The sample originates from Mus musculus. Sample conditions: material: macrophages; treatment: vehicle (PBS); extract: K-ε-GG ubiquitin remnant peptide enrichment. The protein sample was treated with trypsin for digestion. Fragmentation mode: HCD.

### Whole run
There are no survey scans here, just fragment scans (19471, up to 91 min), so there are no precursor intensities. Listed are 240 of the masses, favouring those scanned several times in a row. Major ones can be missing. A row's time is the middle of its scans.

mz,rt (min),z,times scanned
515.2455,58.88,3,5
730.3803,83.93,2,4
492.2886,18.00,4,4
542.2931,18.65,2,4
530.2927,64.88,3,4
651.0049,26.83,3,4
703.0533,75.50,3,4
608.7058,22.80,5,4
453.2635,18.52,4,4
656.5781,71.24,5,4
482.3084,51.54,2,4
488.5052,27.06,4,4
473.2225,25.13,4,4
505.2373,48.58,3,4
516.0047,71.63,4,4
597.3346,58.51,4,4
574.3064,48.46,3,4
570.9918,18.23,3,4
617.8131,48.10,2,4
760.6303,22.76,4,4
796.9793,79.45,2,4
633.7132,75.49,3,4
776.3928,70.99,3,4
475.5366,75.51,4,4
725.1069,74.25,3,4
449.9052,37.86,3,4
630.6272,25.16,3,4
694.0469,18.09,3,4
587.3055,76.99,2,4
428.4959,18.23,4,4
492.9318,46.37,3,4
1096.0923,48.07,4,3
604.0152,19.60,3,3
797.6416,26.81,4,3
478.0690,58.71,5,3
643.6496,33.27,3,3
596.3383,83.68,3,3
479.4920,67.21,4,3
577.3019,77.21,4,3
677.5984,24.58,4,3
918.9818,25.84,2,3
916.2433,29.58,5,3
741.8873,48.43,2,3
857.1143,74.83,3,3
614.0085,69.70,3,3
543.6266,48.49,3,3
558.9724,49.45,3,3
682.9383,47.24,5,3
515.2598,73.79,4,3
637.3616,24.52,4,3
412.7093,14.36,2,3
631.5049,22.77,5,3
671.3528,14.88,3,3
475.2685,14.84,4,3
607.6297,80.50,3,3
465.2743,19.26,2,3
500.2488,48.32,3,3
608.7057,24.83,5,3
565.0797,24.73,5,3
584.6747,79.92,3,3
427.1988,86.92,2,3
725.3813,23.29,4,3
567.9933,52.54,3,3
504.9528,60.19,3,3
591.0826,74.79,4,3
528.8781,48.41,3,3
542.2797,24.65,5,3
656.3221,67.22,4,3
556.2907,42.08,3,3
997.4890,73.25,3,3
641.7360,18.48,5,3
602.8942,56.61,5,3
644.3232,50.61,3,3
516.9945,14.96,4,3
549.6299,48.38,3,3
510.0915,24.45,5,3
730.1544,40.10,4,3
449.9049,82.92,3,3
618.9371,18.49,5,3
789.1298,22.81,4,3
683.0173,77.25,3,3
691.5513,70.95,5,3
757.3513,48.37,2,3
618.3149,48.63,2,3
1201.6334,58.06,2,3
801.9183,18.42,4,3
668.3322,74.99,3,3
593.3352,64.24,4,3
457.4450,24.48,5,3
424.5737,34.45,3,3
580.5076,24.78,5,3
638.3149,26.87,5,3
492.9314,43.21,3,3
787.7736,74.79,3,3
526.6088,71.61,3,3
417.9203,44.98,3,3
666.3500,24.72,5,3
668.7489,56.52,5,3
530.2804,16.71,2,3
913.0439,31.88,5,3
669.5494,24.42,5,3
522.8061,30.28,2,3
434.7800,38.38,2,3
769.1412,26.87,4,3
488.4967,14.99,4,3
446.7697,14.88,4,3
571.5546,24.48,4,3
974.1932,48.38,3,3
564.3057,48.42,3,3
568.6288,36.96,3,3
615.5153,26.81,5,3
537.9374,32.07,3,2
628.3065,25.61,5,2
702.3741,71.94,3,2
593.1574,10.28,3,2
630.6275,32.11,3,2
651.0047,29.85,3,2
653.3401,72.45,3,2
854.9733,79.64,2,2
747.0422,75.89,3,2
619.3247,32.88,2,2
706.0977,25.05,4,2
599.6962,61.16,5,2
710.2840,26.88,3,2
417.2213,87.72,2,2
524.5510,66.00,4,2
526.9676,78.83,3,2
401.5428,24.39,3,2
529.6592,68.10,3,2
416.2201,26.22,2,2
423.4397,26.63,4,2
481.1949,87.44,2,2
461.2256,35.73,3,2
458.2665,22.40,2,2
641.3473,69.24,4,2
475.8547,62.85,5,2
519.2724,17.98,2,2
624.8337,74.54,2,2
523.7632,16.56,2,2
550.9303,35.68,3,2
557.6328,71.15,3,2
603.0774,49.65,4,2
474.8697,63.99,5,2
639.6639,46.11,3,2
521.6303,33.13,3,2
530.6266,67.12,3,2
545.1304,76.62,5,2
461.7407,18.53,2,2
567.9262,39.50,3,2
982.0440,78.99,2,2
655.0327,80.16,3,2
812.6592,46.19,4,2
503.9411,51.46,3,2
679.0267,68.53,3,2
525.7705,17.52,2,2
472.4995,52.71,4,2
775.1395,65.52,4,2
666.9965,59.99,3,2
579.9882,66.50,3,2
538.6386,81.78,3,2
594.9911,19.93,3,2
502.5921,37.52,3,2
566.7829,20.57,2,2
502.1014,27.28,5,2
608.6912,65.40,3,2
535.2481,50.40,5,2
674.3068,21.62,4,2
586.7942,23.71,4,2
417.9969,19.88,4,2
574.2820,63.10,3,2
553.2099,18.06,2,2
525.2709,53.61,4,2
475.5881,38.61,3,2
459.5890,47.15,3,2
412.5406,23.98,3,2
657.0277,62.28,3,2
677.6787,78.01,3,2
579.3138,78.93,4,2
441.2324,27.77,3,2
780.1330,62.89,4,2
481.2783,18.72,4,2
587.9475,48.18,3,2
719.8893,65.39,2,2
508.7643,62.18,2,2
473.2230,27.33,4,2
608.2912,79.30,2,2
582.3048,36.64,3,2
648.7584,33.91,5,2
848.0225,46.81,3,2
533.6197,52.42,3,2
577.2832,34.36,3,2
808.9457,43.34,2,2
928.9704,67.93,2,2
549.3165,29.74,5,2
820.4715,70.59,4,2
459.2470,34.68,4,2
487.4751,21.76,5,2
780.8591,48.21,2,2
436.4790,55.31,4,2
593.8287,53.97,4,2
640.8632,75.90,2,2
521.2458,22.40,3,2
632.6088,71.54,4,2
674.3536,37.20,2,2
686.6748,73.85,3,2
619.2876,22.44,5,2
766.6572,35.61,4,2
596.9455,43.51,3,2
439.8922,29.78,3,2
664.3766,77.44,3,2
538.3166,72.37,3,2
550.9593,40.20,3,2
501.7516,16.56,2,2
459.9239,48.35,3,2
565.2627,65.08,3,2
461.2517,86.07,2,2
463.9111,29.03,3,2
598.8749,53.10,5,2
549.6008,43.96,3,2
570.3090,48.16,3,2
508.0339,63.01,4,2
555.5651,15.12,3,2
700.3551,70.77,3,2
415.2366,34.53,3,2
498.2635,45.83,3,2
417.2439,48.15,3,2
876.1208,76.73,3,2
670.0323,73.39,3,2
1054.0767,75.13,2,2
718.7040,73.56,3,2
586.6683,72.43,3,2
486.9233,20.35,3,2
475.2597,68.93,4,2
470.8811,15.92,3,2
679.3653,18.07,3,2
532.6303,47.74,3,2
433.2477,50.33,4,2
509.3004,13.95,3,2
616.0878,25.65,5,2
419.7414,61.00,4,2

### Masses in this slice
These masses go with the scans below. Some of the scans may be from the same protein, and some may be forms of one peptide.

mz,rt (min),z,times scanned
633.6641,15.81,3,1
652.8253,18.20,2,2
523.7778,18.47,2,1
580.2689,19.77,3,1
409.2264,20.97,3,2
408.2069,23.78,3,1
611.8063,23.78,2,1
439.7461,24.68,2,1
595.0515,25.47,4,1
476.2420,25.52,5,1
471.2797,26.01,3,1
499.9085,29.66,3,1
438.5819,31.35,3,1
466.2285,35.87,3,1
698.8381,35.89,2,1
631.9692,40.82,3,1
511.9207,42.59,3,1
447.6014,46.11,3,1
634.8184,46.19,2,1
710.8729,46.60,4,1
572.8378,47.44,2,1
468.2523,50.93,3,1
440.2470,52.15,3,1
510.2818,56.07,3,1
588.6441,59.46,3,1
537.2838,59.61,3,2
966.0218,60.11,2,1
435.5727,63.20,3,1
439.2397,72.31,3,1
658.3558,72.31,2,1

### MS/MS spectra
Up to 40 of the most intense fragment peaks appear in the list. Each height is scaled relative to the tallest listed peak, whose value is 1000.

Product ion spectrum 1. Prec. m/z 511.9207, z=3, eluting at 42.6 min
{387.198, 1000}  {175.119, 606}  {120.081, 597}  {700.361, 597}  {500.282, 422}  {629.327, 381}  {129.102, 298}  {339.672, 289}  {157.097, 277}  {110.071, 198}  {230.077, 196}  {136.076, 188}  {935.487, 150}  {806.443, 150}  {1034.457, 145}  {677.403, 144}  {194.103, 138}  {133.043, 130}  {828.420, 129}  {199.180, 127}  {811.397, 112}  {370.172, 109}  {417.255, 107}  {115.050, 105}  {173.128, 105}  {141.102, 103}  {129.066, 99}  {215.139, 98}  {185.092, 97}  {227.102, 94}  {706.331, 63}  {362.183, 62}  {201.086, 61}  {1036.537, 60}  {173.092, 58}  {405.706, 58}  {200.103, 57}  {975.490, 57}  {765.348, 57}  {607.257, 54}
Proposed peptide: VGC[+57.0215]K[+114.0429]FQAEIPDR
How sure: secure
Competing matches: none in contention
Protein: Metastasis-associated protein MTA2 (Mta2, Q9R190)
Labelled peaks:
| m/z | ion |
|---|---|
| 175.119 | y1 |
| 387.198 | y3 |
| 194.103 | y3^2 |
| 500.282 | y4 |
| 629.327 | y5 |
| 700.361 | y6 |
| 828.420 | y7 |
| 975.490 | y8 |
| 157.097 | b2 |
| 706.331 | b5 |
| 370.172 | y3-17 |
| 811.397 | y7-17 |
| 405.706 | y7-18^2 |
| 129.102 | a2 |
| 173.092 | int. AE-28 |
| 200.103 | int. QA |
| 201.086 | int. AE |
| 120.081 | immonium F |
| 133.043 | immonium C(cam) |

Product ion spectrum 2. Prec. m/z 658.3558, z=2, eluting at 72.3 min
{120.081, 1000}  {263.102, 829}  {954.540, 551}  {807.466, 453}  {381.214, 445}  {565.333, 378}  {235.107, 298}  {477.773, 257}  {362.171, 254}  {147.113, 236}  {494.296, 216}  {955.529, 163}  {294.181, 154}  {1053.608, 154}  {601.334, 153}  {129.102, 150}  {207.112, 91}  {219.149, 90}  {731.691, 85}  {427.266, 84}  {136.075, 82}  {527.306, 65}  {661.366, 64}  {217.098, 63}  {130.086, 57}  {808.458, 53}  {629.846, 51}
Proposed peptide: FDVFK[+114.0429]AISFK
How sure: secure
Competing matches: none in contention
Protein: Cystatin-B (Cstb, Q62426)
Labelled peaks:
| m/z | ion |
|---|---|
| 147.113 | y1 |
| 294.181 | y2 |
| 381.214 | y3 |
| 494.296 | y4 |
| 565.333 | y5 |
| 807.466 | y6 |
| 954.540 | y7 |
| 477.773 | y7^2 |
| 1053.608 | y8 |
| 527.306 | y8^2 |
| 263.102 | b2 |
| 362.171 | b3 |
| 129.102 | y1-18 |
| 130.086 | y1-17 |
| 235.107 | a2 |
| 427.266 | int. K[+114.0429]AI |
| 120.081 | immonium F |

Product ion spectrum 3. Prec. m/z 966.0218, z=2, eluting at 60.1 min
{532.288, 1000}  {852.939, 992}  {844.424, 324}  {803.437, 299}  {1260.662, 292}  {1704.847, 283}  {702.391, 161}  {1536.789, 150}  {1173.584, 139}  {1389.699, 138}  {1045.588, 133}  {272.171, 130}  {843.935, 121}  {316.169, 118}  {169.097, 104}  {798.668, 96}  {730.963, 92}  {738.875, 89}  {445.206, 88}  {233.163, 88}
Proposed peptide: LLPAFENTK[+114.0429]TGIPYPR
How sure: secure
Competing matches: none in contention
Protein: ER degradation-enhancing alpha-mannosidase-like protein 1 (Edem1, Q925U4)
Labelled peaks:
| m/z | ion |
|---|---|
| 272.171 | y2 |
| 532.288 | y4 |
| 702.391 | y6 |
| 803.437 | y7 |
| 1045.588 | y8 |
| 1260.662 | y10 |
| 1389.699 | y11 |
| 1536.789 | y12 |
| 1704.847 | y14 |
| 852.939 | y14^2 |
| 843.935 | y14-18^2 |
| 844.424 | y14-17^2 |
| 169.097 | int. PA |
| 445.206 | int. PAFE |

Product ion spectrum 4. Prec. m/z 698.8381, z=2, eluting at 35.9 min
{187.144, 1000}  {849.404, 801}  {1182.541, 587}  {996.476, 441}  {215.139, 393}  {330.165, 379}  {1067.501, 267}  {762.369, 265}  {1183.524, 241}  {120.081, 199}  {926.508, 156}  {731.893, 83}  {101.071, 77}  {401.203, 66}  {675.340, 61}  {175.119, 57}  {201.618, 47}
Proposed peptide: TLDAFSSEK[+114.0429]ER
How sure: secure
Competing matches: none in contention
Protein: Serine/threonine-protein phosphatase CPPED1 (Cpped1, Q8BFS6)
Labelled peaks:
| m/z | ion |
|---|---|
| 175.119 | y1 |
| 675.340 | y4 |
| 762.369 | y5 |
| 849.404 | y6 |
| 996.476 | y7 |
| 1067.501 | y8 |
| 1182.541 | y9 |
| 215.139 | b2 |
| 330.165 | b3 |
| 401.203 | b4 |
| 187.144 | a2 |
| 120.081 | immonium F |

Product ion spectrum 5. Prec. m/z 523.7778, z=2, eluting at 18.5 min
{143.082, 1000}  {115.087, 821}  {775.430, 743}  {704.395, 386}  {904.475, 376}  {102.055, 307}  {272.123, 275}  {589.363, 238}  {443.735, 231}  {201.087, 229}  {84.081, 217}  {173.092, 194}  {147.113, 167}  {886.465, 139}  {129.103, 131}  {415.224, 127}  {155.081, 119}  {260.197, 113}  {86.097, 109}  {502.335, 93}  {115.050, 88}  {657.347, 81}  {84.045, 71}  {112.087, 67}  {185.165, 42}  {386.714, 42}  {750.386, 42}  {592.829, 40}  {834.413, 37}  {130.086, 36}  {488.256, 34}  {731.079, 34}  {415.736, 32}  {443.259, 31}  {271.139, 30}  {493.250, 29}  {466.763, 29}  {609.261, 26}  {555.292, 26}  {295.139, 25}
Proposed peptide: AAEADSK[+114.0429]LK
How sure: secure
Competing matches: none in contention
Protein: Metastasis-associated protein MTA2 (Mta2, Q9R190)
Labelled peaks:
| m/z | ion |
|---|---|
| 147.113 | y1 |
| 260.197 | y2 |
| 502.335 | y3 |
| 589.363 | y4 |
| 704.395 | y5 |
| 775.430 | y6 |
| 904.475 | y7 |
| 488.256 | y8^2 |
| 143.082 | b2 |
| 272.123 | b3 |
| 129.103 | y1-18 |
| 130.086 | y1-17 |
| 886.465 | y7-18 |
| 443.735 | y7-18^2 |
| 115.087 | a2 |
| 173.092 | int. AE-28 |
| 201.087 | int. AE |
| 443.259 | int. SK[+114.0429]L |
| 84.045 | immonium E-18 |
| 84.081 | immonium K-17 |
| 86.097 | immonium L/I |
| 102.055 | immonium E |

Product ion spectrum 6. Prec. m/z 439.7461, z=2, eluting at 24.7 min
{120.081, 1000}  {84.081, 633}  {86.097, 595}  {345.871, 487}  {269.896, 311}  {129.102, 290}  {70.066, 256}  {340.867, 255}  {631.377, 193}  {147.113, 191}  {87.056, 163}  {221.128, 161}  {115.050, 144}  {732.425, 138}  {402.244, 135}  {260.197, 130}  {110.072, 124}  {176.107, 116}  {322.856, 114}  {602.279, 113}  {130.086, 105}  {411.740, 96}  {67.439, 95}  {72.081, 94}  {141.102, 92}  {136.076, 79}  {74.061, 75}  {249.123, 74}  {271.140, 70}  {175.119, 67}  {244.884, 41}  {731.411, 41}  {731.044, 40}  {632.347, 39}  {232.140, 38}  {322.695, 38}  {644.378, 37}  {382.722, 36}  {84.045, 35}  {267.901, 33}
Proposed peptide: FSK[+114.0429]GIGR
How sure: probable
Competing matches: none in contention
Protein: Elongation factor G, mitochondrial (Gfm1, Q8K0D5)
Labelled peaks:
| m/z | ion |
|---|---|
| 175.119 | y1 |
| 232.140 | y2 |
| 402.244 | y4 |
| 644.378 | y5 |
| 322.695 | y5^2 |
| 731.411 | y6 |
| 86.097 | immonium L/I |
| 120.081 | immonium F |

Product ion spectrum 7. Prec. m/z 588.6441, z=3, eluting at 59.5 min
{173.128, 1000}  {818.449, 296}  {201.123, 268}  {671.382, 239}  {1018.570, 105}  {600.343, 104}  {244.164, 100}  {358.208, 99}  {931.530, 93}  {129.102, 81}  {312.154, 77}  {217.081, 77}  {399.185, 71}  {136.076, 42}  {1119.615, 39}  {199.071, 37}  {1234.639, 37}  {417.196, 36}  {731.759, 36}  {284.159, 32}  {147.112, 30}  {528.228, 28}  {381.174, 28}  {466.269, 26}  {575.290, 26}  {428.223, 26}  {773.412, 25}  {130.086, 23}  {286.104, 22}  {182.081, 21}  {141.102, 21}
Proposed peptide: SLESLDTSLFAK[+114.0429]NPK
How sure: secure
Competing matches: none in contention
Protein: Splicing factor 3A subunit 3 (Sf3a3, Q9D554)
Labelled peaks:
| m/z | ion |
|---|---|
| 147.112 | y1 |
| 244.164 | y2 |
| 358.208 | y3 |
| 600.343 | y4 |
| 671.382 | y5 |
| 818.449 | y6 |
| 931.530 | y7 |
| 466.269 | y7^2 |
| 1018.570 | y8 |
| 1119.615 | y9 |
| 1234.639 | y10 |
| 201.123 | b2 |
| 417.196 | b4 |
| 129.102 | y1-18 |
| 130.086 | y1-17 |
| 312.154 | b3-18 |
| 399.185 | b4-18 |
| 173.128 | a2 |
| 199.071 | int. ES-18 |
| 217.081 | int. ES |
| 428.223 | int. AK[+114.0429]N |
| 575.290 | int. FAK[+114.0429]N |

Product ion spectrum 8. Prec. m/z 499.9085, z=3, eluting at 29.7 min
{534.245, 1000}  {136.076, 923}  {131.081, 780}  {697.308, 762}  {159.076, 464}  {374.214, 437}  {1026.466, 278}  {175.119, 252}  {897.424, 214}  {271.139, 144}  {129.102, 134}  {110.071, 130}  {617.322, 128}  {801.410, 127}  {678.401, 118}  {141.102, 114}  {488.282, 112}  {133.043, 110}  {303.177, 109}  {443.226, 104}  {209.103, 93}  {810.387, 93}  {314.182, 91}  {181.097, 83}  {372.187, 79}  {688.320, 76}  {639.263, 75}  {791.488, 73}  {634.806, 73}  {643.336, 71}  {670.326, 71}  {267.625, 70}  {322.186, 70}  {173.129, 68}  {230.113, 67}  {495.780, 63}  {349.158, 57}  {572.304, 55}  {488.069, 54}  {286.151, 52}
Proposed peptide: SAAK[+114.0429]ESLYC[+57.0215]AQR
How sure: secure
Competing matches: none in contention
Protein: Sterol regulatory element-binding protein 2 (Srebf2, Q3U1N2)
Labelled peaks:
| m/z | ion |
|---|---|
| 175.119 | y1 |
| 303.177 | y2 |
| 374.214 | y3 |
| 534.245 | y4 |
| 267.625 | y4^2 |
| 697.308 | y5 |
| 349.158 | y5^2 |
| 810.387 | y6 |
| 897.424 | y7 |
| 1026.466 | y8 |
| 634.806 | y9^2 |
| 670.326 | y10^2 |
| 159.076 | b2 |
| 230.113 | b3 |
| 688.320 | b6 |
| 801.410 | b7 |
| 286.151 | y2-17 |
| 131.081 | a2 |
| 314.182 | int. AK[+114.0429] |
| 372.187 | int. K[+114.0429]E |
| 443.226 | int. AK[+114.0429]E |
| 572.304 | int. K[+114.0429]ESL |
| 133.043 | immonium C(cam) |
| 136.076 | immonium Y |

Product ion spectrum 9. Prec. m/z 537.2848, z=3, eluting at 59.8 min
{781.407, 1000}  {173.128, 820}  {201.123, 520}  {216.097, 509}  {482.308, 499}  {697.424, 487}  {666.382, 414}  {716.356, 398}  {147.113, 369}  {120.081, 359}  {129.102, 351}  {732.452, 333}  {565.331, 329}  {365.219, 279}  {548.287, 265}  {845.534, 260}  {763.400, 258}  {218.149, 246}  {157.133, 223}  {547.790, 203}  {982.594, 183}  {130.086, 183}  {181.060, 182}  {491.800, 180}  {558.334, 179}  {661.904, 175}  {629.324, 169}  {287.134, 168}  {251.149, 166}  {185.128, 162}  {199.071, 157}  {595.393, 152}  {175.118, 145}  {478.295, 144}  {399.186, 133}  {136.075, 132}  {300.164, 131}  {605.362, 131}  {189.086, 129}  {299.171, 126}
Proposed peptide: GK[+114.0429]SLESLDTSLFAK
How sure: secure
Competing matches: none in contention
Protein: Splicing factor 3A subunit 3 (Sf3a3, Q9D554)
Labelled peaks:
| m/z | ion |
|---|---|
| 147.113 | y1 |
| 218.149 | y2 |
| 365.219 | y3 |
| 478.295 | y4 |
| 565.331 | y5 |
| 666.382 | y6 |
| 781.407 | y7 |
| 300.164 | b2 |
| 629.324 | b5 |
| 716.356 | b6 |
| 129.102 | y1-18 |
| 130.086 | y1-17 |
| 201.123 | y2-17 |
| 763.400 | y7-18 |
| 189.086 | int. TS |
| 120.081 | immonium F |
Further peaks fit a co-eluting peptide: SQALNIHLHLPLPR/3 at m/z 536.98, with y1 175.118, b2 216.097, b3 287.134, y4 482.308, y5 595.393, y6 732.452, y7 845.534, y8 982.594

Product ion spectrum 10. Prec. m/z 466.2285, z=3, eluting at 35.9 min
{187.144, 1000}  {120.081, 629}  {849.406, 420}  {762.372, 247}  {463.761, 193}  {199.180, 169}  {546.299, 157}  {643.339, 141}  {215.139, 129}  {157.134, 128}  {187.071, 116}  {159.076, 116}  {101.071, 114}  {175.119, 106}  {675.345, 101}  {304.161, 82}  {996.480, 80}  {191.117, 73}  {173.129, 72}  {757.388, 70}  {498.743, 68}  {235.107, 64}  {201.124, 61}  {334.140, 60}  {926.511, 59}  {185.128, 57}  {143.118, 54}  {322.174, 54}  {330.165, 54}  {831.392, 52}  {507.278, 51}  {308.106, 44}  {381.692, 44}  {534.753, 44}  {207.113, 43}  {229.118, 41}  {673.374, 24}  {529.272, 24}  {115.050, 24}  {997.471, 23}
Same neutral mass as scan 4, in a different charge state and at about the same time. The peaks in common include scan 4's b2, b3, y1, y4, y5, y6 and y7.
Proposed peptide: TLDAFSSEK[+114.0429]ER
How sure: secure
Competing matches: none in contention
Protein: Serine/threonine-protein phosphatase CPPED1 (Cpped1, Q8BFS6)
Labelled peaks:
| m/z | ion |
|---|---|
| 175.119 | y1 |
| 304.161 | y2 |
| 546.299 | y3 |
| 675.345 | y4 |
| 762.372 | y5 |
| 381.692 | y5^2 |
| 849.406 | y6 |
| 996.480 | y7 |
| 498.743 | y7^2 |
| 215.139 | b2 |
| 330.165 | b3 |
| 529.272 | y3-17 |
| 831.392 | y6-18 |
| 187.144 | a2 |
| 159.076 | int. DA-28 |
| 187.071 | int. DA |
| 201.124 | int. LD-28 |
| 207.113 | int. FS-28 |
| 229.118 | int. LD |
| 235.107 | int. FS |
| 334.140 | int. DAF |
| 120.081 | immonium F |

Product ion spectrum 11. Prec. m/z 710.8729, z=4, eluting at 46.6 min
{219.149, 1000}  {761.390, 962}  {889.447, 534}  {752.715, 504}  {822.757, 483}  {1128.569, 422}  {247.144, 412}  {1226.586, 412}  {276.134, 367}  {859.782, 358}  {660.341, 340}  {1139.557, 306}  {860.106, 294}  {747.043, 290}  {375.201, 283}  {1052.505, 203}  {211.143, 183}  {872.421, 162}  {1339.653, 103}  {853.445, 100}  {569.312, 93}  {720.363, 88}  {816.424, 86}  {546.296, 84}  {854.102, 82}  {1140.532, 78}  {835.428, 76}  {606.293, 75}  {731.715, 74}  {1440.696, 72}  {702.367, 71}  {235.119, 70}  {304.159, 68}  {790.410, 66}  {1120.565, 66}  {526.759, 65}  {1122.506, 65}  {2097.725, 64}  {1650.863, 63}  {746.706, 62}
Proposed peptide: VFQPLPHENKPLTLSSYQTNK[+114.0429]ER
How sure: secure
Competing matches: none in contention
Protein: Cystatin-B (Cstb, Q62426)
Labelled peaks:
| m/z | ion |
|---|---|
| 304.159 | y2 |
| 546.296 | y3 |
| 660.341 | y4 |
| 761.390 | y5 |
| 889.447 | y6 |
| 1052.505 | y7 |
| 526.759 | y7^2 |
| 1139.557 | y8 |
| 1226.586 | y9 |
| 1339.653 | y10 |
| 1440.696 | y11 |
| 1650.863 | y13 |
| 720.363 | y17^3 |
| 1128.569 | y18^2 |
| 752.715 | y18^3 |
| 790.410 | y19^3 |
| 822.757 | y20^3 |
| 247.144 | b2 |
| 375.201 | b3 |
| 872.421 | y6-17 |
| 1122.506 | y8-17 |
| 219.149 | a2 |
| 211.143 | int. PL |
| 235.119 | int. PH |
| 276.134 | int. FQ |

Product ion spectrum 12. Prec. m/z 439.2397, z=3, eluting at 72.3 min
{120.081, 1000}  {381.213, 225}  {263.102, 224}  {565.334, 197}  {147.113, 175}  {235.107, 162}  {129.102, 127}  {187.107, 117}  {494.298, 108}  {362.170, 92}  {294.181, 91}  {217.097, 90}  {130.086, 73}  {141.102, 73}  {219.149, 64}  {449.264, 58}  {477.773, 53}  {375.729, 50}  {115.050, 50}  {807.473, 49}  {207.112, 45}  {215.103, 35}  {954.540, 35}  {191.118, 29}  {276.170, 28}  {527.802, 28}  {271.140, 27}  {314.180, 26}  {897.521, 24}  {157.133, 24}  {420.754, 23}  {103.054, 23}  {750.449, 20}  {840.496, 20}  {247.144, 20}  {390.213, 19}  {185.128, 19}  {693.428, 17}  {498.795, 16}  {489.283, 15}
Same neutral mass as scan 2, at another charge and at about the same time. Shared peaks include that scan's y1, y2, y3, y4, y5, y6, y7 and y7^2.
Proposed peptide: FDVFK[+114.0429]AISFK
How sure: secure
Competing matches: none in contention
Protein: Cystatin-B (Cstb, Q62426)
Labelled peaks:
| m/z | ion |
|---|---|
| 147.113 | y1 |
| 294.181 | y2 |
| 381.213 | y3 |
| 494.298 | y4 |
| 565.334 | y5 |
| 807.473 | y6 |
| 954.540 | y7 |
| 477.773 | y7^2 |
| 390.213 | y9^3 |
| 263.102 | b2 |
| 362.170 | b3 |
| 129.102 | y1-18 |
| 130.086 | y1-17 |
| 276.170 | y2-18 |
| 235.107 | a2 |
| 157.133 | int. AI-28 |
| 185.128 | int. AI |
| 187.107 | int. DV-28 |
| 215.103 | int. DV |
| 219.149 | int. VF-28 |
| 247.144 | int. VF |
| 314.180 | int. K[+114.0429]A |
| 489.283 | int. VFK[+114.0429] |
| 120.081 | immonium F |

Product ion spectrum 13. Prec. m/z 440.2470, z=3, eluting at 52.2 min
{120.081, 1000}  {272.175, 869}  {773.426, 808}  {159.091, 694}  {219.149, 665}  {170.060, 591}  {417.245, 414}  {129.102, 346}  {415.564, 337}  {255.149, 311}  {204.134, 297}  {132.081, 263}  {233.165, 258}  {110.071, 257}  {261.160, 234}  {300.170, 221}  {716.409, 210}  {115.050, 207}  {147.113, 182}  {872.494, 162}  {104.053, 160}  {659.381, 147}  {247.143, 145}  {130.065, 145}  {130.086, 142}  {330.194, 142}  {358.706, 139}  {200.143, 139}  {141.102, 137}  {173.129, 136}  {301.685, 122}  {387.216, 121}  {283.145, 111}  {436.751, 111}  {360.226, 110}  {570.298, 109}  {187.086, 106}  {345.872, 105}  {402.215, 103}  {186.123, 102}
Proposed peptide: WIFVGGK[+114.0429]GGVGK
How sure: secure
Competing matches: none in contention
Protein: ATPase GET3 (Get3, O54984)
Labelled peaks:
| m/z | ion |
|---|---|
| 147.113 | y1 |
| 204.134 | y2 |
| 360.226 | y4 |
| 417.245 | y5 |
| 659.381 | y6 |
| 330.194 | y6^2 |
| 716.409 | y7 |
| 358.706 | y7^2 |
| 773.426 | y8 |
| 387.216 | y8^2 |
| 872.494 | y9 |
| 436.751 | y9^2 |
| 300.170 | b2 |
| 129.102 | y1-18 |
| 130.086 | y1-17 |
| 186.123 | y2-18 |
| 272.175 | a2 |
| 115.050 | int. GG |
| 219.149 | int. FV-28 |
| 233.165 | int. IF-28 |
| 247.143 | int. FV |
| 261.160 | int. IF |
| 120.081 | immonium F |
| 159.091 | immonium W |

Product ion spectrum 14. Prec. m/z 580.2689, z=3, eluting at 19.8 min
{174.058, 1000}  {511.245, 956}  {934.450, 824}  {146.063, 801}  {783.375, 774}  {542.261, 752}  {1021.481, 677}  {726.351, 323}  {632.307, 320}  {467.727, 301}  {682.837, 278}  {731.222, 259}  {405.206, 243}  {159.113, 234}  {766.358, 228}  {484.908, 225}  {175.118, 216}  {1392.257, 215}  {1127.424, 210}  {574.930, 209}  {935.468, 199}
Proposed peptide: [+42.0106]-MNSTK[+114.0429]SPASHHTER
How sure: secure
Competing matches: none in contention
Protein: C-type lectin domain family 4 member E (Clec4e, Q9R0Q8)
Labelled peaks:
| m/z | ion |
|---|---|
| 175.118 | y1 |
| 405.206 | y3 |
| 542.261 | y4 |
| 766.358 | y6 |
| 934.450 | y8 |
| 467.727 | y8^2 |
| 1021.481 | y9 |
| 511.245 | y9^2 |
| 632.307 | y10^2 |
| 682.837 | y11^2 |
| 726.351 | y12^2 |
| 783.375 | y13^2 |
| 174.058 | b1 |
| 146.063 | a1 |

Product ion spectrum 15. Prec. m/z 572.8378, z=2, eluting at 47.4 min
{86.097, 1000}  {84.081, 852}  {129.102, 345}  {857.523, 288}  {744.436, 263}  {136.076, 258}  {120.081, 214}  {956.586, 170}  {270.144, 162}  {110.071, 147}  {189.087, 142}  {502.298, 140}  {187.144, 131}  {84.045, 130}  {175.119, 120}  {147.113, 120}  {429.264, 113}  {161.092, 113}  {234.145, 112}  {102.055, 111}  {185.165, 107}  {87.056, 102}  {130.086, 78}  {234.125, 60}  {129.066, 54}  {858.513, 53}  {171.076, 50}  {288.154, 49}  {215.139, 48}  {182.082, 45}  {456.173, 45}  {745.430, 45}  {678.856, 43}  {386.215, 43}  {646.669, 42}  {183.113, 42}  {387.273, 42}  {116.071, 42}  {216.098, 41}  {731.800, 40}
Proposed peptide: STVLK[+114.0429]DVLR
How sure: secure
Competing matches: none in contention
Protein: TBC1 domain family member 25 (Tbc1d25, A1A5B6)
Labelled peaks:
| m/z | ion |
|---|---|
| 175.119 | y1 |
| 387.273 | y3 |
| 502.298 | y4 |
| 744.436 | y5 |
| 857.523 | y6 |
| 429.264 | y6^2 |
| 956.586 | y7 |
| 189.087 | b2 |
| 288.154 | b3 |
| 171.076 | b2-18 |
| 270.144 | b3-18 |
| 161.092 | a2 |
| 86.097 | immonium L/I |

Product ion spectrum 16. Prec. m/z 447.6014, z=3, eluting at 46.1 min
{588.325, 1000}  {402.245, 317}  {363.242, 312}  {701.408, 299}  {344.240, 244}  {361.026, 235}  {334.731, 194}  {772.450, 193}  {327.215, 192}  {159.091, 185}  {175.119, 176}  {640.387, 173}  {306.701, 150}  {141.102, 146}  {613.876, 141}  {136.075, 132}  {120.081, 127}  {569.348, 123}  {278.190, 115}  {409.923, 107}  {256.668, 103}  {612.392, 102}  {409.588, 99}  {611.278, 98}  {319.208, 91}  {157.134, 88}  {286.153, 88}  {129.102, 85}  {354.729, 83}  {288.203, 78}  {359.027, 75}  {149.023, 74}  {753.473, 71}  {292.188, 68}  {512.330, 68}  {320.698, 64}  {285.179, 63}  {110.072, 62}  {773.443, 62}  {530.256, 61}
Proposed peptide: RAVK[+114.0429]ALWNLR
How sure: secure
Competing matches: none in contention
Protein: ER degradation-enhancing alpha-mannosidase-like protein 1 (Edem1, Q925U4)
Labelled peaks:
| m/z | ion |
|---|---|
| 175.119 | y1 |
| 288.203 | y2 |
| 402.245 | y3 |
| 588.325 | y4 |
| 701.408 | y5 |
| 772.450 | y6 |
| 327.215 | b3 |
| 569.348 | b4 |
| 285.179 | b4^2 |
| 640.387 | b5 |
| 320.698 | b5^2 |
| 753.473 | b6 |
| 286.153 | y4-17^2 |
| 612.392 | a5 |
| 159.091 | immonium W |

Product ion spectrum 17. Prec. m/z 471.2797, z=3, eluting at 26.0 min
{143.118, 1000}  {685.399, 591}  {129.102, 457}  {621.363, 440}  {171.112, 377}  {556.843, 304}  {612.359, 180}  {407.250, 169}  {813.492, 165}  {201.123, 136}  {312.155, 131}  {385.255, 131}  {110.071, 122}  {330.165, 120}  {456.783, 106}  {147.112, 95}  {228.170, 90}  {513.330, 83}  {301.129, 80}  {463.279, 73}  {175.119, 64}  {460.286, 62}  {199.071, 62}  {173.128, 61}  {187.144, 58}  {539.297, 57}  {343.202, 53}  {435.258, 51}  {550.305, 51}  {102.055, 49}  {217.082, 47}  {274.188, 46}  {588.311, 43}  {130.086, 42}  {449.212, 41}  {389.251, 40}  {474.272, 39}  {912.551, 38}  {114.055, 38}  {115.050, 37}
Proposed peptide: AVESLVKPQAK[+114.0429]K
How sure: secure
Competing matches: none in contention
Protein: Sterol regulatory element-binding protein 2 (Srebf2, Q3U1N2)
Labelled peaks:
| m/z | ion |
|---|---|
| 147.112 | y1 |
| 389.251 | y2 |
| 460.286 | y3 |
| 685.399 | y5 |
| 343.202 | y5^2 |
| 813.492 | y6 |
| 407.250 | y6^2 |
| 456.783 | y7^2 |
| 513.330 | y8^2 |
| 556.843 | y9^2 |
| 621.363 | y10^2 |
| 171.112 | b2 |
| 129.102 | y1-18 |
| 130.086 | y1-17 |
| 612.359 | y10-18^2 |
| 143.118 | a2 |
| 173.128 | int. SL-28 |
| 199.071 | int. ES-18 |
| 201.123 | int. SL |
| 217.082 | int. ES |
| 228.170 | int. VK |
| 312.155 | int. ESL-18 |
| 330.165 | int. ESL |
| 102.055 | immonium E |

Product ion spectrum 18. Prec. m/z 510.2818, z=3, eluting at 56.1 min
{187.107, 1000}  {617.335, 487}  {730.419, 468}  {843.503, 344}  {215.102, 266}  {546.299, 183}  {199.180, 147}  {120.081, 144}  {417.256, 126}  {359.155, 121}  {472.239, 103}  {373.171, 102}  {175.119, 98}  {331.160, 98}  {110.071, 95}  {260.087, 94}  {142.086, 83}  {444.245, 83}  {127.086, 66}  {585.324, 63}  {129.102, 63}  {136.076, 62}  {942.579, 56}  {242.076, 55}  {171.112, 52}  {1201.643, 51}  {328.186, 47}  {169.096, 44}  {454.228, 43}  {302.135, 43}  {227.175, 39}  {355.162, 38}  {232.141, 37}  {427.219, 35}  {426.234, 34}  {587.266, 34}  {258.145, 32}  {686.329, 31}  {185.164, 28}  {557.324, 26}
Proposed peptide: DVIGSDVLLAEK[+114.0429]R
How sure: secure
Competing matches: none in contention
Protein: TBC1 domain family member 25 (Tbc1d25, A1A5B6)
Labelled peaks:
| m/z | ion |
|---|---|
| 175.119 | y1 |
| 417.256 | y2 |
| 546.299 | y3 |
| 617.335 | y4 |
| 730.419 | y5 |
| 843.503 | y6 |
| 942.579 | y7 |
| 1201.643 | y10 |
| 215.102 | b2 |
| 328.186 | b3 |
| 472.239 | b5 |
| 587.266 | b6 |
| 686.329 | b7 |
| 454.228 | b5-18 |
| 187.107 | a2 |
| 444.245 | a5 |
| 171.112 | int. IG |
| 199.180 | int. LL-28 |
| 227.175 | int. LL |
| 242.076 | int. GSD-18 |
| 258.145 | int. IGS |
| 260.087 | int. GSD |
| 302.135 | int. SDV |
| 359.155 | int. GSDV |
| 373.171 | int. IGSD |

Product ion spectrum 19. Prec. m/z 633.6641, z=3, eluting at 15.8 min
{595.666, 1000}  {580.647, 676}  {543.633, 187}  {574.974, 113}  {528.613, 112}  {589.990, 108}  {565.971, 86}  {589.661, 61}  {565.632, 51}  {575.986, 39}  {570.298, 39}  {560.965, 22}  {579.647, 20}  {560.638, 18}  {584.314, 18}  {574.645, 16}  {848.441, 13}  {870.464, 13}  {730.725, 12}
Proposed peptide: no confident match

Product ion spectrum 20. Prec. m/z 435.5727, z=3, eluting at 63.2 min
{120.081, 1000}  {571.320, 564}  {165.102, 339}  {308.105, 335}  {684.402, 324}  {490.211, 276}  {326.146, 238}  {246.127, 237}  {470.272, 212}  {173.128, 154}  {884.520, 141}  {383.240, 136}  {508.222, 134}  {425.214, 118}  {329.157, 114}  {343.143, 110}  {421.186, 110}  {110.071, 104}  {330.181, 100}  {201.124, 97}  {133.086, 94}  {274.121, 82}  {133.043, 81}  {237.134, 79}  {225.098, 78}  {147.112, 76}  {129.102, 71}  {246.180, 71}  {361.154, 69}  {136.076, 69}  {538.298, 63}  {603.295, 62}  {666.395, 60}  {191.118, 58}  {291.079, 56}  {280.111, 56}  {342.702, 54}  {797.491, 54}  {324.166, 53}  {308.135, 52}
Proposed peptide: FC[+57.0215]LSILTSHVK
How sure: secure
Competing matches: none in contention
Protein: Elongator complex protein 1 (Elp1, Q7TT37)
Labelled peaks:
| m/z | ion |
|---|---|
| 147.112 | y1 |
| 246.180 | y2 |
| 383.240 | y3 |
| 470.272 | y4 |
| 571.320 | y5 |
| 684.402 | y6 |
| 342.702 | y6^2 |
| 797.491 | y7 |
| 884.520 | y8 |
| 308.105 | b2 |
| 421.186 | b3 |
| 508.222 | b4 |
| 129.102 | y1-18 |
| 666.395 | y6-18 |
| 490.211 | b4-18 |
| 603.295 | b5-18 |
| 280.111 | a2 |
| 173.128 | int. LS-28 |
| 201.124 | int. LS |
| 225.098 | int. SH |
| 237.134 | int. HV |
| 246.127 | int. C[+57.0215]L-28 |
| 274.121 | int. C[+57.0215]L |
| 308.135 | int. TSH-18 |
| 324.166 | int. SHV |
| 326.146 | int. TSH |
| 343.143 | int. C[+57.0215]LS-18 |
| 361.154 | int. C[+57.0215]LS |
| 425.214 | int. TSHV |
| 110.071 | immonium H |
| 120.081 | immonium F |
| 133.043 | immonium C(cam) |

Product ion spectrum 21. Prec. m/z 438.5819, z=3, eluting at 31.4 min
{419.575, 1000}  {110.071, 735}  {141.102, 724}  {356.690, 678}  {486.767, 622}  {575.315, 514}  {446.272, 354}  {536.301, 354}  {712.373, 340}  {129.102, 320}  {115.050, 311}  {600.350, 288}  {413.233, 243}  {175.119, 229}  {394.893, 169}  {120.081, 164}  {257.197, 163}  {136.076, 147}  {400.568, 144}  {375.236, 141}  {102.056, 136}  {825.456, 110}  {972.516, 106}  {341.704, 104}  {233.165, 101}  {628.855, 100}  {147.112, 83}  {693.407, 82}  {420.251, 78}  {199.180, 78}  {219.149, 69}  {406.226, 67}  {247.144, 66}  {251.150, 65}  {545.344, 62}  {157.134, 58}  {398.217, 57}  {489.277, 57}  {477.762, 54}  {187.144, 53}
Proposed peptide: K[+114.0429]VFLHEATVR
How sure: secure
Competing matches: none in contention
Protein: Sterol regulatory element-binding protein 2 (Srebf2, Q3U1N2)
Labelled peaks:
| m/z | ion |
|---|---|
| 175.119 | y1 |
| 375.236 | y3 |
| 446.272 | y4 |
| 575.315 | y5 |
| 712.373 | y6 |
| 356.690 | y6^2 |
| 825.456 | y7 |
| 413.233 | y7^2 |
| 486.767 | y8^2 |
| 536.301 | y9^2 |
| 489.277 | b3 |
| 477.762 | y8-18^2 |
| 219.149 | int. VF-28 |
| 247.144 | int. VF |
| 251.150 | int. LH |
| 398.217 | int. FLH |
| 102.056 | immonium E |
| 110.071 | immonium H |
| 120.081 | immonium F |

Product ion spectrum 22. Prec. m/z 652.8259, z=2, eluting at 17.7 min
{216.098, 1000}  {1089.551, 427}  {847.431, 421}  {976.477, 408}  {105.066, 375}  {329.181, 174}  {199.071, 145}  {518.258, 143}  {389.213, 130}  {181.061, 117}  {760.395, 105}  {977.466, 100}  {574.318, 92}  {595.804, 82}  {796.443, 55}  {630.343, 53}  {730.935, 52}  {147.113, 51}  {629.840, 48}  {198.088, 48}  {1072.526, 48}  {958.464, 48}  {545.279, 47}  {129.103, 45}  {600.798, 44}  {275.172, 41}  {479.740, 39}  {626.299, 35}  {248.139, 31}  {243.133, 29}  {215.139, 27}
Proposed peptide: SQLESK[+114.0429]ENQK
How sure: secure
Competing matches: none in contention
Protein: Cystatin-B (Cstb, Q62426)
Labelled peaks:
| m/z | ion |
|---|---|
| 147.113 | y1 |
| 275.172 | y2 |
| 389.213 | y3 |
| 518.258 | y4 |
| 760.395 | y5 |
| 847.431 | y6 |
| 976.477 | y7 |
| 1089.551 | y8 |
| 545.279 | y8^2 |
| 216.098 | b2 |
| 329.181 | b3 |
| 129.103 | y1-18 |
| 958.464 | y7-18 |
| 479.740 | y7-18^2 |
| 1072.526 | y8-17 |
| 600.798 | y9-17^2 |
| 198.088 | b2-18 |
| 199.071 | b2-17 |
| 215.139 | int. LE-28 |
| 243.133 | int. LE |

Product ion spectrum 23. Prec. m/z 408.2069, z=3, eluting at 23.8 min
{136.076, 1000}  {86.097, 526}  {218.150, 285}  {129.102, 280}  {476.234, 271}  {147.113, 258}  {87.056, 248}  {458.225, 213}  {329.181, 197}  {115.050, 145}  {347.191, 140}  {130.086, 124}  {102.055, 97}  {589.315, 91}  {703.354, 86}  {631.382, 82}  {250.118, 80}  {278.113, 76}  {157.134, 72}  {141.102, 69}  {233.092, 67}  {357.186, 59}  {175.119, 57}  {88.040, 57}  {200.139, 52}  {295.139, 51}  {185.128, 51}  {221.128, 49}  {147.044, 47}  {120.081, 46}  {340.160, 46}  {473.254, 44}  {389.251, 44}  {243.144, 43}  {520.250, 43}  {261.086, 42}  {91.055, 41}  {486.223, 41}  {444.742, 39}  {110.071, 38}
Proposed peptide: YNK[+114.0429]NLEEAK
How sure: secure
Competing matches: none in contention
Protein: ATP-dependent translocase ABCB1 (Abcb1b, P06795)
Labelled peaks:
| m/z | ion |
|---|---|
| 147.113 | y1 |
| 218.150 | y2 |
| 347.191 | y3 |
| 476.234 | y4 |
| 589.315 | y5 |
| 703.354 | y6 |
| 473.254 | y7^2 |
| 278.113 | b2 |
| 520.250 | b3 |
| 129.102 | y1-18 |
| 130.086 | y1-17 |
| 200.139 | y2-18 |
| 329.181 | y3-18 |
| 458.225 | y4-18 |
| 261.086 | b2-17 |
| 250.118 | a2 |
| 357.186 | int. NK[+114.0429] |
| 86.097 | immonium L/I |
| 87.056 | immonium N |
| 102.055 | immonium E |
| 136.076 | immonium Y |

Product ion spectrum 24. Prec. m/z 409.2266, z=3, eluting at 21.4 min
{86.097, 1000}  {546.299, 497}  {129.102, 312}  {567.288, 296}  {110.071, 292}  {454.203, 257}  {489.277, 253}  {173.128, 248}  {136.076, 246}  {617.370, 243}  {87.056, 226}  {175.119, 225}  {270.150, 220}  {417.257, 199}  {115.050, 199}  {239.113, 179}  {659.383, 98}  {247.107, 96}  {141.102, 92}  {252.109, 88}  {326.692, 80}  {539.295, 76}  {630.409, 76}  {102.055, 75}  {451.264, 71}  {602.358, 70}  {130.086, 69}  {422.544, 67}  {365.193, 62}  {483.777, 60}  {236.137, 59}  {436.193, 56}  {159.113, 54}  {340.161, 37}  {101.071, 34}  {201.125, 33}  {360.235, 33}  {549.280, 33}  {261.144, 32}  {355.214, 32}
Proposed peptide: TTHNIIEK[+114.0429]R
How sure: secure
Competing matches: none in contention
Protein: Sterol regulatory element-binding protein 2 (Srebf2, Q3U1N2)
Labelled peaks:
| m/z | ion |
|---|---|
| 175.119 | y1 |
| 417.257 | y2 |
| 546.299 | y3 |
| 659.383 | y4 |
| 340.161 | b3 |
| 454.203 | b4 |
| 567.288 | b5 |
| 436.193 | b4-18 |
| 549.280 | b5-18 |
| 539.295 | a5 |
| 239.113 | int. TH |
| 252.109 | int. HN |
| 365.193 | int. HNI |
| 86.097 | immonium L/I |
| 87.056 | immonium N |
| 102.055 | immonium E |
| 110.071 | immonium H |

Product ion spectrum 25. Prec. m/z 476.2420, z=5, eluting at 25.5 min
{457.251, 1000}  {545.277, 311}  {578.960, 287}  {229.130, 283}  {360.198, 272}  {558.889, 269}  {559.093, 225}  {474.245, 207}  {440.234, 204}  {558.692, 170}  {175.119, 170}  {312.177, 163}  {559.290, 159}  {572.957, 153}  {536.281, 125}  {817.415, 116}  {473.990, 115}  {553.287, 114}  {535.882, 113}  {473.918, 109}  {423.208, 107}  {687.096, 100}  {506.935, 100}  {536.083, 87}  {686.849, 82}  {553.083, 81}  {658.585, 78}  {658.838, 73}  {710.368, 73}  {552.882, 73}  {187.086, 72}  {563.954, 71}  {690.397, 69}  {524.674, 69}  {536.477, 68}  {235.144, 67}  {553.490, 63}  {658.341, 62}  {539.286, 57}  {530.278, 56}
Proposed peptide: RRPTQNTK[+114.0429]HGEVDTWPGQR
How sure: probable
Competing matches: none in contention
Protein: Sterol regulatory element-binding protein 2 (Srebf2, Q3U1N2)
Labelled peaks:
| m/z | ion |
|---|---|
| 175.119 | y1 |
| 360.198 | y3 |
| 457.251 | y4 |
| 229.130 | y4^2 |
| 710.368 | b11^2 |
| 506.935 | b12^3 |
| 817.415 | b13^2 |
| 545.277 | b13^3 |
| 578.960 | b14^3 |

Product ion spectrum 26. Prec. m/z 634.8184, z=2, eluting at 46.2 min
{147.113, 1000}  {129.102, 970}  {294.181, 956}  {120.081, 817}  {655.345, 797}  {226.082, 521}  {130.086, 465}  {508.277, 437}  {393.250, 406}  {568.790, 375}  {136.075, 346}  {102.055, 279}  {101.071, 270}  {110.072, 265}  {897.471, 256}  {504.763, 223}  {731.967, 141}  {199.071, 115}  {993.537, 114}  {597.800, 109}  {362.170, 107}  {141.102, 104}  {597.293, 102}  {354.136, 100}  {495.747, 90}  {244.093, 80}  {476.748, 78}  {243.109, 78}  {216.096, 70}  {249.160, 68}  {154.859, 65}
Proposed peptide: ENQK[+114.0429]FDVFK
How sure: secure
Competing matches: none in contention
Protein: Cystatin-B (Cstb, Q62426)
Labelled peaks:
| m/z | ion |
|---|---|
| 147.113 | y1 |
| 294.181 | y2 |
| 393.250 | y3 |
| 508.277 | y4 |
| 655.345 | y5 |
| 244.093 | b2 |
| 129.102 | y1-18 |
| 130.086 | y1-17 |
| 504.763 | y7-17^2 |
| 226.082 | b2-18 |
| 102.055 | a1 |
| 216.096 | a2 |
| 243.109 | int. NQ |
| 362.170 | int. FDV |
| 101.071 | immonium Q |
| 120.081 | immonium F |

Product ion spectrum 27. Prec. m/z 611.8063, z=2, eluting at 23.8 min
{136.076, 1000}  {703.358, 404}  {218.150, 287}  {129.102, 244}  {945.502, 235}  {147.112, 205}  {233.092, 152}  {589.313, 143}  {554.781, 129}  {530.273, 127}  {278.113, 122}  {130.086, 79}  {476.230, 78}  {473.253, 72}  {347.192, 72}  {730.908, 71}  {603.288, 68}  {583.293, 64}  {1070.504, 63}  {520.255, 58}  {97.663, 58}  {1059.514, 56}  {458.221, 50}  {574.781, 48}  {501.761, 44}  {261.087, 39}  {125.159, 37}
Same neutral mass as scan 23, in a different charge state and at about the same time. Recurring here: scan 23's b3, y1, y2, y3, y4, y5, y6 and y7^2.
Proposed peptide: YNK[+114.0429]NLEEAK
How sure: secure
Competing matches: none in contention
Protein: ATP-dependent translocase ABCB1 (Abcb1b, P06795)
Labelled peaks:
| m/z | ion |
|---|---|
| 147.112 | y1 |
| 218.150 | y2 |
| 347.192 | y3 |
| 476.230 | y4 |
| 589.313 | y5 |
| 703.358 | y6 |
| 945.502 | y7 |
| 473.253 | y7^2 |
| 530.273 | y8^2 |
| 278.113 | b2 |
| 520.255 | b3 |
| 129.102 | y1-18 |
| 130.086 | y1-17 |
| 458.221 | y4-18 |
| 261.087 | b2-17 |
| 603.288 | p-17^2 |
| 136.076 | immonium Y |

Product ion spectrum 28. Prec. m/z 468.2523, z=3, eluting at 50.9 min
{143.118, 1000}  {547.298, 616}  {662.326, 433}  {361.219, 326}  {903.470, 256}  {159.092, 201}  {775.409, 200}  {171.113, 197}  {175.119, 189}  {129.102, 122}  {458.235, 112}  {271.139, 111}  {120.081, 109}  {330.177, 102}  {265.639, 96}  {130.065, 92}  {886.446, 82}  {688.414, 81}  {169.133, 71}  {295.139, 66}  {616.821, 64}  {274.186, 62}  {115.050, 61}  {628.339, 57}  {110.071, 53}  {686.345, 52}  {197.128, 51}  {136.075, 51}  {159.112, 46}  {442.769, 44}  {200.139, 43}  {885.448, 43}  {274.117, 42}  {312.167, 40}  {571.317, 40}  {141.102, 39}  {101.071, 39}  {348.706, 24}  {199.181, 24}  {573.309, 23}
Proposed peptide: GLSK[+114.0429]QLDWSVR
How sure: secure
Competing matches: none in contention
Protein: Ceramide synthase 5 (Cers5, Q9D6K9)
Labelled peaks:
| m/z | ion |
|---|---|
| 175.119 | y1 |
| 274.186 | y2 |
| 361.219 | y3 |
| 547.298 | y4 |
| 662.326 | y5 |
| 775.409 | y6 |
| 903.470 | y7 |
| 573.309 | y8^2 |
| 616.821 | y9^2 |
| 171.113 | b2 |
| 628.339 | b5 |
| 265.639 | y4-17^2 |
| 885.448 | y7-18 |
| 886.446 | y7-17 |
| 143.118 | a2 |
| 274.117 | int. WS |
| 312.167 | int. SK[+114.0429]-18 |
| 330.177 | int. SK[+114.0429] |
| 458.235 | int. SK[+114.0429]Q |
| 571.317 | int. LSK[+114.0429]Q |
| 101.071 | immonium Q |
| 159.092 | immonium W |

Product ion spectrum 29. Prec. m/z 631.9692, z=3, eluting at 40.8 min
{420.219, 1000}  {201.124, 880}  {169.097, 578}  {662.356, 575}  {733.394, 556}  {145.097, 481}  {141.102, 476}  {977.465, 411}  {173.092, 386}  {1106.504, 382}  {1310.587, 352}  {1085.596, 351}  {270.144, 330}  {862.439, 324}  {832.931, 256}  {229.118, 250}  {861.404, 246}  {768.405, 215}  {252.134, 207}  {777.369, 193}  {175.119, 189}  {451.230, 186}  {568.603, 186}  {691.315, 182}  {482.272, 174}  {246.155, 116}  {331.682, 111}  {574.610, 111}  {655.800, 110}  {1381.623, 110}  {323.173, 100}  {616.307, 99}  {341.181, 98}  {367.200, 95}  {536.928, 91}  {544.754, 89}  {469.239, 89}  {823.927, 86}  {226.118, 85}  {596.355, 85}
Proposed peptide: ATPATAAGFEDEAK[+114.0429]SSAR
How sure: secure
Competing matches: none in contention
Protein: Sterol regulatory element-binding protein 2 (Srebf2, Q3U1N2)
Labelled peaks:
| m/z | ion |
|---|---|
| 175.119 | y1 |
| 246.155 | y2 |
| 420.219 | y4 |
| 662.356 | y5 |
| 331.682 | y5^2 |
| 733.394 | y6 |
| 367.200 | y6^2 |
| 862.439 | y7 |
| 977.465 | y8 |
| 1106.504 | y9 |
| 1310.587 | y11 |
| 655.800 | y11^2 |
| 1381.623 | y12 |
| 691.315 | y12^2 |
| 777.369 | y14^2 |
| 861.404 | y16^2 |
| 574.610 | y16^3 |
| 173.092 | b2 |
| 270.144 | b3 |
| 341.181 | b4 |
| 544.754 | y9-18^2 |
| 252.134 | b3-18 |
| 323.173 | b4-18 |
| 145.097 | a2 |
| 141.102 | int. PA-28 |
| 169.097 | int. PA |
| 469.239 | int. PATAAG |

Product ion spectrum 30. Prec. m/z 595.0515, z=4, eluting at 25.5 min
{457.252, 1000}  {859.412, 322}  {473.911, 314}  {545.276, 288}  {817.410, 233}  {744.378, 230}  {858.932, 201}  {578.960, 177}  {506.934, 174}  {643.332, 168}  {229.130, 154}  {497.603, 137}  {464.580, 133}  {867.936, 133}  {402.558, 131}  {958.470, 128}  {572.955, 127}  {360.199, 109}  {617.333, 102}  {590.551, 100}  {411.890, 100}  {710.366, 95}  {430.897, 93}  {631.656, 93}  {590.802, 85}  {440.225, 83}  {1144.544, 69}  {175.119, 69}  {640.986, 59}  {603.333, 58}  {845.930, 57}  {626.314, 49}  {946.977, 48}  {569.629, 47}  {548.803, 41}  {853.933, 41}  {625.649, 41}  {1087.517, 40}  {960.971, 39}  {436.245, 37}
Same neutral mass as scan 25, in a different charge state and at about the same time. Recurring here: that scan's b12^3, b13^2, b13^3, b14^3, y1, y3, y4 and y4^2.
Proposed peptide: RRPTQNTK[+114.0429]HGEVDTWPGQR
How sure: secure
Competing matches: none in contention
Protein: Sterol regulatory element-binding protein 2 (Srebf2, Q3U1N2)
Labelled peaks:
| m/z | ion |
|---|---|
| 175.119 | y1 |
| 360.199 | y3 |
| 457.252 | y4 |
| 229.130 | y4^2 |
| 643.332 | y5 |
| 744.378 | y6 |
| 859.412 | y7 |
| 958.470 | y8 |
| 1087.517 | y9 |
| 1144.544 | y10 |
| 548.803 | b8^2 |
| 617.333 | b9^2 |
| 411.890 | b9^3 |
| 430.897 | b10^3 |
| 710.366 | b11^2 |
| 473.911 | b11^3 |
| 506.934 | b12^3 |
| 817.410 | b13^2 |
| 545.276 | b13^3 |
| 867.936 | b14^2 |
| 578.960 | b14^3 |
| 960.971 | b15^2 |
| 640.986 | b15^3 |
| 440.225 | y4-17 |
| 858.932 | b14-18^2 |
| 590.551 | p-18^4 |
| 590.802 | p-18^4+i |

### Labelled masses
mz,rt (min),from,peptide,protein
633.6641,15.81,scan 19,not assigned,-
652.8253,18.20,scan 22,SQLESK[+114.0429]ENQK,Cstb
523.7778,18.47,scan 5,AAEADSK[+114.0429]LK,Mta2
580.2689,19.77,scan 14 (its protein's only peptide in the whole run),[+42.0106]-MNSTK[+114.0429]SPASHHTER,Clec4e (rests on one peptide)
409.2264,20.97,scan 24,TTHNIIEK[+114.0429]R,Srebf2
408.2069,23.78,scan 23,YNK[+114.0429]NLEEAK,Abcb1b
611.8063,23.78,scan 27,YNK[+114.0429]NLEEAK,Abcb1b
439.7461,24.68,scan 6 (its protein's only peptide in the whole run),FSK[+114.0429]GIGR,Gfm1 (rests on one peptide)
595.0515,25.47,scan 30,RRPTQNTK[+114.0429]HGEVDTWPGQR,Srebf2
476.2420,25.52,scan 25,RRPTQNTK[+114.0429]HGEVDTWPGQR,Srebf2
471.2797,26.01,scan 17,AVESLVKPQAK[+114.0429]K,Srebf2
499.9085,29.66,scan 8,SAAK[+114.0429]ESLYC[+57.0215]AQR,Srebf2
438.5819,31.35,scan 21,K[+114.0429]VFLHEATVR,Srebf2
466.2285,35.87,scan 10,TLDAFSSEK[+114.0429]ER,Cpped1
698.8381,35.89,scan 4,TLDAFSSEK[+114.0429]ER,Cpped1
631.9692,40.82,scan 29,ATPATAAGFEDEAK[+114.0429]SSAR,Srebf2
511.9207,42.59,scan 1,VGC[+57.0215]K[+114.0429]FQAEIPDR,Mta2
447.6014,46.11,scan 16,RAVK[+114.0429]ALWNLR,Edem1
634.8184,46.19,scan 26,ENQK[+114.0429]FDVFK,Cstb
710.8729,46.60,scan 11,VFQPLPHENKPLTLSSYQTNK[+114.0429]ER,Cstb
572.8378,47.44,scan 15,STVLK[+114.0429]DVLR,Tbc1d25
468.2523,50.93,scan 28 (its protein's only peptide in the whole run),GLSK[+114.0429]QLDWSVR,Cers5 (rests on one peptide)
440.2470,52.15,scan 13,WIFVGGK[+114.0429]GGVGK,Get3
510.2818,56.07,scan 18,DVIGSDVLLAEK[+114.0429]R,Tbc1d25
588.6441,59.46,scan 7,SLESLDTSLFAK[+114.0429]NPK,Sf3a3
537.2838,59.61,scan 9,GK[+114.0429]SLESLDTSLFAK,Sf3a3
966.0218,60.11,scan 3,LLPAFENTK[+114.0429]TGIPYPR,Edem1
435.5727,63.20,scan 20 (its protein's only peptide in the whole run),FC[+57.0215]LSILTSHVK,Elp1 (rests on one peptide)
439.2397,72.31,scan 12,FDVFK[+114.0429]AISFK,Cstb
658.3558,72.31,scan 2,FDVFK[+114.0429]AISFK,Cstb

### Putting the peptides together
- Scans 1 and 5: 2 peptides of Metastasis-associated protein MTA2 (Mta2, Q9R190). These scans cover residues 149-160 and 324-332 of its 668 residues.
- Scans 2, 11, 12, 22 and 26: 4 peptides of Cystatin-B (Cstb, Q62426). These scans cover residues 25-44 and 69-91 of its 98 residues.
- Scans 3 and 16: 2 peptides of ER degradation-enhancing alpha-mannosidase-like protein 1 (Edem1, Q925U4). These scans cover residues 266-281 and 326-335 of its 652 residues.
- Scans 7 and 9: 2 peptides of Splicing factor 3A subunit 3 (Sf3a3, Q9D554). These scans cover residues 290-306 of its 501 residues.
- Scans 8, 17, 21, 24, 25, 29 and 30: 6 peptides of Sterol regulatory element-binding protein 2 (Srebf2, Q3U1N2). These scans cover residues 322-330, 636-653, 768-779, 800-811, 1020-1029 and 1049-1067 of its 1130 residues.
- Scans 15 and 18: 2 peptides of TBC1 domain family member 25 (Tbc1d25, A1A5B6). These scans cover residues 197-209 and 340-348 of its 742 residues.